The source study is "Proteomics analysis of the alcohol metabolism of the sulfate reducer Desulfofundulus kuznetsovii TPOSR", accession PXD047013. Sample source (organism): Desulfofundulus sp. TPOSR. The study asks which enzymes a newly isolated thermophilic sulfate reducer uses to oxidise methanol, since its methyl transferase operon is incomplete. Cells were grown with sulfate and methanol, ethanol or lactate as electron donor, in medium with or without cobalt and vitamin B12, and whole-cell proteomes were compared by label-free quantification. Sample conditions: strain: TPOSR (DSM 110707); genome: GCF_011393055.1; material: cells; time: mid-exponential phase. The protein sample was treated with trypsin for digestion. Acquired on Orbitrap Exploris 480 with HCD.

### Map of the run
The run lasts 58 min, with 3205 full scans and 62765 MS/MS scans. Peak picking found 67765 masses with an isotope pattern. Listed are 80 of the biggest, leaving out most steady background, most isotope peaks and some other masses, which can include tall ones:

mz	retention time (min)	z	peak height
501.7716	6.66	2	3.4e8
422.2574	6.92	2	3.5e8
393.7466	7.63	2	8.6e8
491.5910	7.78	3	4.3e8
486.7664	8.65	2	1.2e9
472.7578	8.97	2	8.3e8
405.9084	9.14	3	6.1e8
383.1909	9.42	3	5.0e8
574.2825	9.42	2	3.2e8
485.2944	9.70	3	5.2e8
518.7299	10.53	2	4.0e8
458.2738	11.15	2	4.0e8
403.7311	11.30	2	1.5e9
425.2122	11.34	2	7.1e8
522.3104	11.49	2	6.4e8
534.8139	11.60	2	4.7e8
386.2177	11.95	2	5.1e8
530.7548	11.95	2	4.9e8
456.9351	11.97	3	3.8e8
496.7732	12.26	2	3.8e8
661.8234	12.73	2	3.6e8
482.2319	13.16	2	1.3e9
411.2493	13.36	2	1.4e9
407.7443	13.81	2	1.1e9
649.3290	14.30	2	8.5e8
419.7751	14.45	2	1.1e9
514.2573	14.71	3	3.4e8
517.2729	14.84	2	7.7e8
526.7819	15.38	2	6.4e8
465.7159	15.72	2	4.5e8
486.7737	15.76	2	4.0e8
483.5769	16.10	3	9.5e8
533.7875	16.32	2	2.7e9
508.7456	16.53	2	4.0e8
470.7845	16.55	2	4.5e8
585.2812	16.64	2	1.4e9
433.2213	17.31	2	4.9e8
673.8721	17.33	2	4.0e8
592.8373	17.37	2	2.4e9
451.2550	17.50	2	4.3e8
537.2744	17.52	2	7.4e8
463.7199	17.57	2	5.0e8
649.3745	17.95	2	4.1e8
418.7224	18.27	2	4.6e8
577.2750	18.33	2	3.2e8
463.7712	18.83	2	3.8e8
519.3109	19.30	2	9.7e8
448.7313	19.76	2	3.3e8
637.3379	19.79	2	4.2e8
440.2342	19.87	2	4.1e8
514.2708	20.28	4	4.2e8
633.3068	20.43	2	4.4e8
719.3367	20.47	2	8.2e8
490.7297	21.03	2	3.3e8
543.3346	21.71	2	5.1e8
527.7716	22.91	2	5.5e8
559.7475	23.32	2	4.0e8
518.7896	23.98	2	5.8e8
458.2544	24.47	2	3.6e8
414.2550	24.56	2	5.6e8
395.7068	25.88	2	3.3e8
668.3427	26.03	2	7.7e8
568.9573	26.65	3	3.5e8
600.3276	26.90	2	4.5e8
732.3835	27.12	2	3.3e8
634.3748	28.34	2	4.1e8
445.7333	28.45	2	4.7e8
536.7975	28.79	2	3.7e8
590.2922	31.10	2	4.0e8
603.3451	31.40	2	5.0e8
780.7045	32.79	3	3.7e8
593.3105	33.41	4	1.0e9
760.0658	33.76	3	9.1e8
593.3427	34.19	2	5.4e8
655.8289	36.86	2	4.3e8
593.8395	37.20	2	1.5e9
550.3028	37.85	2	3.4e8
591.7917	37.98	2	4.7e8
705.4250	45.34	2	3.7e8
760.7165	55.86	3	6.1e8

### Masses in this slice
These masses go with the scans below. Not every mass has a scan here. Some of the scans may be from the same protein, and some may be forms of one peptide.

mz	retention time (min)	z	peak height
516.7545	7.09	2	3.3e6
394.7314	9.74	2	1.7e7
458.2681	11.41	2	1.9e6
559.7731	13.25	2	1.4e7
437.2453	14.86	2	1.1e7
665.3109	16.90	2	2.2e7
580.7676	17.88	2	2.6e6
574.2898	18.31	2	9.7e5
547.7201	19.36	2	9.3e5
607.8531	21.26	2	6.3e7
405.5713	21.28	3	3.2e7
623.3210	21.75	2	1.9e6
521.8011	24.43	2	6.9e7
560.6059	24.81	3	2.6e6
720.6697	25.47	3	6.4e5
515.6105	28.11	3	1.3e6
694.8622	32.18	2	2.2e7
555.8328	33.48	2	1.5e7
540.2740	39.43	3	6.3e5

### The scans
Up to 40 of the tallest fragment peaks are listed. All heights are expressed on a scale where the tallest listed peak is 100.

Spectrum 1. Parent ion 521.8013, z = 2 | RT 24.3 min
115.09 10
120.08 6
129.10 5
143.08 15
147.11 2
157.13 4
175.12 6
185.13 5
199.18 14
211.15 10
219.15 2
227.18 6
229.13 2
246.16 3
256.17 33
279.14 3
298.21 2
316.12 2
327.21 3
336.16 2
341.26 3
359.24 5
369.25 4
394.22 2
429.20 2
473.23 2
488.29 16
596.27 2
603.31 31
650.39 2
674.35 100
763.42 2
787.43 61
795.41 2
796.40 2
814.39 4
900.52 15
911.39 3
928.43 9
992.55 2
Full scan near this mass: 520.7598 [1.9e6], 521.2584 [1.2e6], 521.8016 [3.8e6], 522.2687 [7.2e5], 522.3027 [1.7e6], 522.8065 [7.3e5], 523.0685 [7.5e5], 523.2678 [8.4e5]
Sequence: AALLADEIAR (prob. 99%)
Peak assignments:
mz,ion
175.12,y1
246.16,y2
359.24,y3
488.29,y4
603.31,y5
674.35,y6
787.43,y7
394.22,y7 2+
900.52,y8
143.08,b2
256.17,b3
369.25,b4
229.13,y2-NH3
115.09,a2
341.26,a4
157.13,internal AL-CO
185.13,internal AL
199.18,internal LL-CO
227.18,internal LL
298.21,internal ALL
316.12,internal ADE
429.20,internal LADE

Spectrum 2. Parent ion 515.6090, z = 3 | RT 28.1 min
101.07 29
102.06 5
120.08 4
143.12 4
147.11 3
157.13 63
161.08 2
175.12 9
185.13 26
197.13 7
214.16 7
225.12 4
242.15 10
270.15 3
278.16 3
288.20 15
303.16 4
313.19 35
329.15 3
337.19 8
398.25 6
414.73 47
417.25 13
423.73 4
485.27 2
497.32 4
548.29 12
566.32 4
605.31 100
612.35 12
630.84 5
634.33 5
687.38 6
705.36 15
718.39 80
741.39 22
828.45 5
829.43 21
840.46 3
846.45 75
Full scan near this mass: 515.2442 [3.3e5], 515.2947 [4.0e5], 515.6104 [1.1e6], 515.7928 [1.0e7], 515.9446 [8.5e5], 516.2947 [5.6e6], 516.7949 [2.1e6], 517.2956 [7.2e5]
Sequence: RQLVDEVAEQVMK (prob. 90%)
Peak assignments:
mz,ion
147.11,y1
278.16,y2
634.33,y5
705.36,y6
398.25,b3
497.32,b4
612.35,b5
741.39,b6
840.46,b7
101.07,imm(Q)
102.06,imm(E)

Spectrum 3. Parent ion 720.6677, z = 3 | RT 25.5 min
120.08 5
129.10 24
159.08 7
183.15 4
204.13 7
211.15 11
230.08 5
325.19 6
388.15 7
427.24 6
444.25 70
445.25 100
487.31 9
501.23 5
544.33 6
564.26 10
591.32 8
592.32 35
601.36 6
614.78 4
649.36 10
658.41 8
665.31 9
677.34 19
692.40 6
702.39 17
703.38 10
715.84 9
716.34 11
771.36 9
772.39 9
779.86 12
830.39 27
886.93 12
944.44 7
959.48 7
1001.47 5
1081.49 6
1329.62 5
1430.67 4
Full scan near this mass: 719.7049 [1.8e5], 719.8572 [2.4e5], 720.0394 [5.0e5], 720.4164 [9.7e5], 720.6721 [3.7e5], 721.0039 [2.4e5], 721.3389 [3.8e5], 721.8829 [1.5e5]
Sequence: GTNDLTQTTFGFSRDDAEGK (prob. 99%)
Peak assignments:
mz,ion
204.13,y2
1081.49,y10
614.78,y11 2+
1329.62,y12
665.31,y12 2+
1430.67,y13
715.84,y13 2+
779.86,y14 2+
830.39,y15 2+
886.93,y16 2+
944.44,y17 2+
1001.47,y18 2+
159.08,b2
388.15,b4
501.23,b5
129.10,y1-H2O
771.36,y14-NH3 2+
444.25,internal LTQT
120.08,imm(F)
716.34,y13 2+ 13C

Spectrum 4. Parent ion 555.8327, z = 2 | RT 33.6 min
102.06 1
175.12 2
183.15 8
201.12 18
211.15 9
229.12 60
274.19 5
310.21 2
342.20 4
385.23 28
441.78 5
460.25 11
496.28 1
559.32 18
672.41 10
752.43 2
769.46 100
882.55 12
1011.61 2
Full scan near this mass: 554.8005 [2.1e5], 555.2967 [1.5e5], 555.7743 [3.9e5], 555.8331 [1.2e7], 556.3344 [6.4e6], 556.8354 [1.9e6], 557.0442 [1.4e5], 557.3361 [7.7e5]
Sequence: VEIPLVGEVR (prob. 99%)
Peak assignments:
mz,ion
175.12,y1
274.19,y2
460.25,y4
559.32,y5
672.41,y6
769.46,y7
385.23,y7 2+
882.55,y8
441.78,y8 2+
229.12,b2
342.20,b3
752.43,y7-NH3
201.12,a2
183.15,internal IP-CO
211.15,internal IP
310.21,internal PLV
496.28,internal PLVGE
102.06,imm(E)

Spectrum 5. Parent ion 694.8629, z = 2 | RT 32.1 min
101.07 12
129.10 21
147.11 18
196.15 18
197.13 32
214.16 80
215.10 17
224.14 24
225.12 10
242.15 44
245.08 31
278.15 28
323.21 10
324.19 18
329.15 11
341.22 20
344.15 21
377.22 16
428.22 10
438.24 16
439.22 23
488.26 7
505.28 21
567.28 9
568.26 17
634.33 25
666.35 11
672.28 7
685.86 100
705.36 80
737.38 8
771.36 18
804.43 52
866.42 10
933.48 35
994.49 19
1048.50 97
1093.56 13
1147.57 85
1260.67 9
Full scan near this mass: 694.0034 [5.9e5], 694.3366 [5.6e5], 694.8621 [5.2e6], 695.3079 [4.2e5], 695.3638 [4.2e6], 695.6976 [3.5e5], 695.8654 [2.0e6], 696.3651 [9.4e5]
Against scan 2, the neutral mass is about 156.09 Da lighter. Recurring here: scan 2's y1, y2, y5 and y6. Moved by the same mass: scan 2's b3 to 242.15 (b2 here), b4 to 341.22 (b3 here).
Sequence: QLVDEVAEQVMK (prob. 99%)
Peak assignments:
mz,ion
147.11,y1
278.15,y2
377.22,y3
505.28,y4
634.33,y5
705.36,y6
804.43,y7
933.48,y8
1048.50,y9
1147.57,y10
1260.67,y11
242.15,b2
341.22,b3
129.10,y1-H2O
488.26,y4-NH3
224.14,b2-H2O
225.12,b2-NH3
323.21,b3-H2O
324.19,b3-NH3
438.24,b4-H2O
439.22,b4-NH3
567.28,b5-H2O
568.26,b5-NH3
666.35,b6-H2O
737.38,b7-H2O
866.42,b8-H2O
994.49,b9-H2O
1093.56,b10-H2O
101.07,a1
214.16,a2
685.86,precursor-H2O 2+
215.10,internal VD
245.08,internal DE
329.15,internal AEQ
344.15,internal VDE
428.22,internal VAEQ

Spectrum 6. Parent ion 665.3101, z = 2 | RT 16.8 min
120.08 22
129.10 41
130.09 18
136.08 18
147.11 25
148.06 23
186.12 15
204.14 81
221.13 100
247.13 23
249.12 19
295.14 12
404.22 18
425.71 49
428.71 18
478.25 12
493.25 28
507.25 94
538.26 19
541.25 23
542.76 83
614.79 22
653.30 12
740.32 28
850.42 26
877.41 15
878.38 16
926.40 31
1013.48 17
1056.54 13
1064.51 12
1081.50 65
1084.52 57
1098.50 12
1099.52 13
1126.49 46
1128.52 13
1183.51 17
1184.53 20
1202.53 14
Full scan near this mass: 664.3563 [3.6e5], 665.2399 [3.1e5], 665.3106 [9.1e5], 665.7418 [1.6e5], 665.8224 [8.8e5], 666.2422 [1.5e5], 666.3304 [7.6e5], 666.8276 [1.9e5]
Compared with scan 3, the neutral mass is about 830.38 Da lighter. The peaks in common include scan 3's y2, y10 and y11 2+.
Sequence: TFGFSRDDAEGK (prob. 99%)
Peak assignments:
mz,ion
147.11,y1
204.14,y2
404.22,y4
877.41,y8
1081.50,y10
541.25,y10 2+
614.79,y11 2+
249.12,b2
926.40,b8
1126.49,b10
1183.51,b11
129.10,y1-H2O
130.09,y1-NH3
186.12,y2-H2O
221.13,a2
120.08,imm(F)
1184.53,b11 13C

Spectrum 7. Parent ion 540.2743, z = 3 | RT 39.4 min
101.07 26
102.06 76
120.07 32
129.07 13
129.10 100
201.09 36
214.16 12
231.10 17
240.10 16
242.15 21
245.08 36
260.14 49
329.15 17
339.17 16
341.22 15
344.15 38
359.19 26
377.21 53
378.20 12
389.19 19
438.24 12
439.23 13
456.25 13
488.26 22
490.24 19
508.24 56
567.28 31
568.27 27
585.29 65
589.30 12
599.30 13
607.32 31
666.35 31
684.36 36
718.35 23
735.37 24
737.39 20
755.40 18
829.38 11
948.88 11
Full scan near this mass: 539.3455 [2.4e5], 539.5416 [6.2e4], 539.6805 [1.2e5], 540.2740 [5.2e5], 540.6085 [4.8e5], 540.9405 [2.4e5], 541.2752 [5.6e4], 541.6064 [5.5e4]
Against scan 5, the neutral mass is about 230.09 Da heavier. Shared peaks include that scan's b2 and b3. Shifted by that mass: that scan's y1 to 377.21 (y3 here), y2 to 508.24 (y4 here), y3 to 607.32 (y5 here), y4 to 735.37 (y6 here).
Sequence: QLVDEVAEQVMKET (prob. 99%)
Peak assignments:
mz,ion
120.07,y1
377.21,y3
508.24,y4
607.32,y5
735.37,y6
242.15,b2
341.22,b3
456.25,b4
585.29,b5
684.36,b6
755.40,b7
102.06,y1-H2O
231.10,y2-H2O
359.19,y3-H2O
490.24,y4-H2O
589.30,y5-H2O
718.35,y6-NH3
438.24,b4-H2O
439.23,b4-NH3
567.28,b5-H2O
568.27,b5-NH3
666.35,b6-H2O
737.39,b7-H2O
101.07,a1
214.16,a2
201.09,internal AE
245.08,internal DE
260.14,internal MK
329.15,internal AEQ
344.15,internal VDE
389.19,internal MKE
488.26,internal VMKE

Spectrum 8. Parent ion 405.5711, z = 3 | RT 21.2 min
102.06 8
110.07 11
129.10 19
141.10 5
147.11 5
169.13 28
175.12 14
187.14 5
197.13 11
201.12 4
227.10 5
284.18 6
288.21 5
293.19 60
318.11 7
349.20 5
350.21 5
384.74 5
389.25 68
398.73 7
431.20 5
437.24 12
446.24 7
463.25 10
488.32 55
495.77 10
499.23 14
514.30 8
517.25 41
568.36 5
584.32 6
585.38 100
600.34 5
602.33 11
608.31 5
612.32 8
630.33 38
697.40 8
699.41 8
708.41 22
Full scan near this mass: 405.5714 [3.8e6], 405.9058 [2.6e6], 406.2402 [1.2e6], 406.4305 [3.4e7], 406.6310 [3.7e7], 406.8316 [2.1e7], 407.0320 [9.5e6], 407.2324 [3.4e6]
Sequence: KAMEGLPVTIR (prob. 99%)
Peak assignments:
mz,ion
175.12,y1
288.21,y2
389.25,y3
488.32,y4
585.38,y5
293.19,y5 2+
517.25,b5
630.33,b6
499.23,b5-H2O
612.32,b6-H2O
602.33,a6
169.13,internal PV-CO
197.13,internal PV
201.12,internal VT
318.11,internal MEG
431.20,internal MEGL
102.06,imm(E)

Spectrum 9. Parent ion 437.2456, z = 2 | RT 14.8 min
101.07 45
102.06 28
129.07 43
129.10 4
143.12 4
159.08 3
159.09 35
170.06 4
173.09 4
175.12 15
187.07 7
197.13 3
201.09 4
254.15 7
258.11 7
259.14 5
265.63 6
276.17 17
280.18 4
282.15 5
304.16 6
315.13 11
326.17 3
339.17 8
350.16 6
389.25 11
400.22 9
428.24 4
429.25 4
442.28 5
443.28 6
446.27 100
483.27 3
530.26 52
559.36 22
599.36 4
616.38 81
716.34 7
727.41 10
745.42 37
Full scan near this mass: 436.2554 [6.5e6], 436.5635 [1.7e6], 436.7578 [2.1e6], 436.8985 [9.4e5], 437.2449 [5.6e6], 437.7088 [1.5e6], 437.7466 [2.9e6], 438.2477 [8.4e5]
Sequence: GAEGIGLTR (prob. 99%)
Peak assignments:
mz,ion
175.12,y1
276.17,y2
389.25,y3
446.27,y4
559.36,y5
280.18,y5 2+
616.38,y6
745.42,y7
129.07,b2
258.11,b3
315.13,b4
259.14,y2-NH3
429.25,y4-NH3
599.36,y6-NH3
727.41,y7-H2O
400.22,y8-NH3 2+
101.07,a2
428.24,precursor-H2O 2+
159.08,internal EG-CO
173.09,internal AE-CO
187.07,internal EG
201.09,internal AE
102.06,imm(E)

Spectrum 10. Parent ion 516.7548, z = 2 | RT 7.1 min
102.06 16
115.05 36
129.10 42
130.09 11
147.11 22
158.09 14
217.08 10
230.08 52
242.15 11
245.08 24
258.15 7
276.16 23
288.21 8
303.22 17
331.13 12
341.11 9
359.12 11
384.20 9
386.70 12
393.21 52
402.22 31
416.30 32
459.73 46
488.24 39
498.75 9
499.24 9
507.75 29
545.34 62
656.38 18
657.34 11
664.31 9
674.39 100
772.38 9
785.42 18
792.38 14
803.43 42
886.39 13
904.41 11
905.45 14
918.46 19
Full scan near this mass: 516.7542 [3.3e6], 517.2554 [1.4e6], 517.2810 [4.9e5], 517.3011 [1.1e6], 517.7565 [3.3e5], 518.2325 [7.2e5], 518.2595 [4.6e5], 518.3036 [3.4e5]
Sequence: GGDEEELRK (prob. 99%)
Peak assignments:
mz,ion
147.11,y1
303.22,y2
416.30,y3
545.34,y4
674.39,y5
803.43,y6
402.22,y6 2+
918.46,y7
459.73,y7 2+
488.24,y8 2+
115.05,b2
230.08,b3
359.12,b4
886.39,b8
129.10,y1-H2O
130.09,y1-NH3
656.38,y5-H2O
785.42,y6-H2O
393.21,y6-H2O 2+
341.11,b4-H2O
331.13,a4
507.75,precursor-H2O 2+
217.08,internal DE-CO
245.08,internal DE
102.06,imm(E)

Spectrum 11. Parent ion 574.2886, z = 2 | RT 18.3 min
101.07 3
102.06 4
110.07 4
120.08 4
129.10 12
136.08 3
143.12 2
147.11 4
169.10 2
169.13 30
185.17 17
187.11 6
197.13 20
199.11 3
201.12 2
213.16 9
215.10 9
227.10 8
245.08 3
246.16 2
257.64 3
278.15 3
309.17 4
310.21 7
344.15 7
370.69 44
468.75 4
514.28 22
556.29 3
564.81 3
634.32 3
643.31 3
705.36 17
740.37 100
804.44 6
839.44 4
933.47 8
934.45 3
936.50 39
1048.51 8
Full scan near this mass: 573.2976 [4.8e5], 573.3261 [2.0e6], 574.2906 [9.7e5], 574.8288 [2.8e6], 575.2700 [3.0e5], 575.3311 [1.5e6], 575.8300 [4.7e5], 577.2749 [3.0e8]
Relative to scan 5, the neutral mass is about 241.15 Da lighter. The peaks in common include scan 5's y1, y2, y5, y6, y7, y8 and y9.
Sequence: VDEVAEQVMK (prob. 99%)
Peak assignments:
mz,ion
147.11,y1
278.15,y2
634.32,y5
705.36,y6
804.44,y7
933.47,y8
1048.51,y9
215.10,b2
344.15,b3
129.10,y1-H2O
187.11,a2
101.07,imm(Q)
102.06,imm(E)

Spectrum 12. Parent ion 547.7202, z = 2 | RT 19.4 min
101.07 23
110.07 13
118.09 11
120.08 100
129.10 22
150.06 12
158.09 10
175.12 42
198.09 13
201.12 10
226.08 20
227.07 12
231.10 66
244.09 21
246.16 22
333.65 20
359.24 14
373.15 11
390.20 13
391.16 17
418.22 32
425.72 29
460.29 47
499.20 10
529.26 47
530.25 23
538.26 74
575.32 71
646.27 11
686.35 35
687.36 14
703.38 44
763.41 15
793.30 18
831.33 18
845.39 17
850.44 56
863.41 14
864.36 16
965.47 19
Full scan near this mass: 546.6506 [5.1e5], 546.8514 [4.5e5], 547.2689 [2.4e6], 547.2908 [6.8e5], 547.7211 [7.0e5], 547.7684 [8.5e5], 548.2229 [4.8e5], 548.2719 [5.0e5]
Sequence: TEHMFM(ox)APD (prob. 55%); or other (prob. 45%)
Peak assignments:
mz,ion
231.10,b2
499.20,b4
646.27,b5
793.30,b6
110.07,imm(H)
120.08,imm(F)

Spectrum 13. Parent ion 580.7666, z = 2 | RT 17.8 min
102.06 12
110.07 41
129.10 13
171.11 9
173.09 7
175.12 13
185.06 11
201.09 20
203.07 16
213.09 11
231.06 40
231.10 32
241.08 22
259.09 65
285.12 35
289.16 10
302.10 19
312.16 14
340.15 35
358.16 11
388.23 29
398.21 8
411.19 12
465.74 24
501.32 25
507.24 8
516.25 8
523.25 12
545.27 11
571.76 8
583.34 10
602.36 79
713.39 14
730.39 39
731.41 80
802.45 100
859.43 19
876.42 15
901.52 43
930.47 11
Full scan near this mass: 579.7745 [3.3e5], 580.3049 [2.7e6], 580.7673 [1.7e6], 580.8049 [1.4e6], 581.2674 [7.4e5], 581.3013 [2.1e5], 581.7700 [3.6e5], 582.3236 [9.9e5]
Sequence: DDAEGKFLHE (prob. 99%)
Peak assignments:
mz,ion
285.12,y2
398.21,y3
545.27,y4
730.39,y6
859.43,y7
930.47,y8
465.74,y8 2+
523.25,y9 2+
231.06,b2
302.10,b3
876.42,b8
507.24,b9 2+
203.07,a2
102.06,imm(E)
110.07,imm(H)

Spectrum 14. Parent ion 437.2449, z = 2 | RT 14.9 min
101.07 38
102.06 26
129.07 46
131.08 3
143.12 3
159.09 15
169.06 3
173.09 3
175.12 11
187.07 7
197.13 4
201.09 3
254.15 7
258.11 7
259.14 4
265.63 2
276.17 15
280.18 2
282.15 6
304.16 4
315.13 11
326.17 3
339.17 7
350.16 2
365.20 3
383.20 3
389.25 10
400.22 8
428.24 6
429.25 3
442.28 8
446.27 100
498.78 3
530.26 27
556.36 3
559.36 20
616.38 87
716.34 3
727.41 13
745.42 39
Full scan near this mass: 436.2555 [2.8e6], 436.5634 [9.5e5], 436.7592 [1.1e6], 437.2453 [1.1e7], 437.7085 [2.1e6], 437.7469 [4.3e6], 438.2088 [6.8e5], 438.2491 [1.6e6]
Same precursor as scan 9 and at about the same time. The peaks in common include that scan's y1, y2, y3, y4, y5, y5 2+, y6 and y7.
Sequence: GAEGIGLTR (prob. 99%)
Peak assignments:
mz,ion
175.12,y1
276.17,y2
389.25,y3
446.27,y4
559.36,y5
280.18,y5 2+
616.38,y6
745.42,y7
129.07,b2
258.11,b3
315.13,b4
259.14,y2-NH3
429.25,y4-NH3
727.41,y7-H2O
400.22,y8-NH3 2+
101.07,a2
428.24,precursor-H2O 2+
169.06,internal EG-H2O
173.09,internal AE-CO
187.07,internal EG
201.09,internal AE
102.06,imm(E)

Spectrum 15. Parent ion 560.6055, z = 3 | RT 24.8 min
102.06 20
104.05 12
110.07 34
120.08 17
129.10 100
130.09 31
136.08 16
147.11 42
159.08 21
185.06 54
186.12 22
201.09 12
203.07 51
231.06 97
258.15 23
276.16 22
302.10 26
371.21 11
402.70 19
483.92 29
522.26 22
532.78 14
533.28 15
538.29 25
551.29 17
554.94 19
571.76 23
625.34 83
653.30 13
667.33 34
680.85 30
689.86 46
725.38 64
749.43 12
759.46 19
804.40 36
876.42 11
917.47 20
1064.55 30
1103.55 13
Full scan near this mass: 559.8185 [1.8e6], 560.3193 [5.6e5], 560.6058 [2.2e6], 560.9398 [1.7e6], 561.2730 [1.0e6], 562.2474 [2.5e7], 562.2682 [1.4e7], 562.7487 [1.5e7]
Against scan 13, the neutral mass is about 519.28 Da heavier. Shared peaks include that scan's b2, b3 and b8. Shifted by that mass, divided by the ion's charge: scan 13's y2 to 804.40 (y6 here), y3 to 917.47 (y7 here), y4 to 1064.55 (y8 here), y8 2+ to 725.38 (y12 2+ here).
Sequence: DDAEGKFLHEYVEK (prob. 99%)
Peak assignments:
mz,ion
147.11,y1
276.16,y2
538.29,y4
667.33,y5
804.40,y6
402.70,y6 2+
917.47,y7
1064.55,y8
532.78,y8 2+
625.34,y10 2+
689.86,y11 2+
725.38,y12 2+
483.92,y12 3+
522.26,y13 3+
231.06,b2
302.10,b3
876.42,b8
571.76,b10 2+
653.30,b11 2+
129.10,y1-H2O
130.09,y1-NH3
258.15,y2-H2O
680.85,y11-H2O 2+
203.07,a2
554.94,precursor-NH3 3+
186.12,internal GK
201.09,internal AE
102.06,imm(E)
110.07,imm(H)
120.08,imm(F)
136.08,imm(Y)
533.28,y8 2+ 13C

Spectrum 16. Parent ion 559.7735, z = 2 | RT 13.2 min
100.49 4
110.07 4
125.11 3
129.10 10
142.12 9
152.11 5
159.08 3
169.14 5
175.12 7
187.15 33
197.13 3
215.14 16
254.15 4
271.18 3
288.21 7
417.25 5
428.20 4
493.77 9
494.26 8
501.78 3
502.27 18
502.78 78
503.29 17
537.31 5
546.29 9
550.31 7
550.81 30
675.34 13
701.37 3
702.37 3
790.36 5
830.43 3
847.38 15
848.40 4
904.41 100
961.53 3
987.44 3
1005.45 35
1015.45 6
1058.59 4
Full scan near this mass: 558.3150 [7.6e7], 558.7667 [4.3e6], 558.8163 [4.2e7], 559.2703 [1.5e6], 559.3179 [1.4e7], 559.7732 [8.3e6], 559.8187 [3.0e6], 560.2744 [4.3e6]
Sequence: LTGGDEEELR (prob. 99%)
Peak assignments:
mz,ion
175.12,y1
288.21,y2
417.25,y3
546.29,y4
675.34,y5
790.36,y6
847.38,y7
904.41,y8
1005.45,y9
215.14,b2
271.18,y2-NH3
987.44,y9-H2O
197.13,b2-H2O
254.15,b3-H2O
187.15,a2
159.08,internal TG

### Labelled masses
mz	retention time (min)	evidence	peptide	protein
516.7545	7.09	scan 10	GGDEEELRK	Pyruvate, phosphate dikinase (A0A1M6A5N3)
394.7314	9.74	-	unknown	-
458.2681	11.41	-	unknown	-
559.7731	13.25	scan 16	LTGGDEEELR	Pyruvate, phosphate dikinase (A0A1M6A5N3)
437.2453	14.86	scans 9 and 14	GAEGIGLTR	Pyruvate, phosphate dikinase (A0A1M6A5N3)
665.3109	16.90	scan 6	TFGFSRDDAEGK	Pyruvate, phosphate dikinase (A0A1M6A5N3)
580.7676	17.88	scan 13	DDAEGKFLHE	Pyruvate, phosphate dikinase (A0A1M6A5N3)
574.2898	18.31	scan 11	VDEVAEQVMK	Pyruvate, phosphate dikinase (A0A1M6A5N3)
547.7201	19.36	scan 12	TEHMFM(ox)APD (uncertain)	Pyruvate, phosphate dikinase (A0A1M6A5N3), if the peptide is right
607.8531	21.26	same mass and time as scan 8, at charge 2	KAMEGLPVTIR	Pyruvate, phosphate dikinase (A0A1M6A5N3)
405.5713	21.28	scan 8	KAMEGLPVTIR	Pyruvate, phosphate dikinase (A0A1M6A5N3)
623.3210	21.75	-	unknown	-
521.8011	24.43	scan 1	AALLADEIAR	Pyruvate, phosphate dikinase (A0A1M6A5N3)
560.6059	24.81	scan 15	DDAEGKFLHEYVEK	Pyruvate, phosphate dikinase (A0A1M6A5N3)
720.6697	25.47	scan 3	GTNDLTQTTFGFSRDDAEGK	Pyruvate, phosphate dikinase (A0A1M6A5N3)
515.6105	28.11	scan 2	RQLVDEVAEQVMK	Pyruvate, phosphate dikinase (A0A1M6A5N3)
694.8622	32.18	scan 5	QLVDEVAEQVMK	Pyruvate, phosphate dikinase (A0A1M6A5N3)
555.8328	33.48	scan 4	VEIPLVGEVR	Pyruvate, phosphate dikinase (A0A1M6A5N3)
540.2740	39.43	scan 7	QLVDEVAEQVMKET	Pyruvate, phosphate dikinase (A0A1M6A5N3)

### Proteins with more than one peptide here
- Scans 1, 2, 3, 4, 5, 6, 7, 8, 9, 10, 11, 13, 14, 15 and 16: 14 peptides of Pyruvate, phosphate dikinase (SAMN02745219_00017, A0A1M6A5N3, Desulfofundulus thermosubterraneus). These scans cover residues 551-559, 605-615, 640-650, 708-717, 723-737, 754-763 and 771-798 of its 880 residues. Scan 12 may belong here too.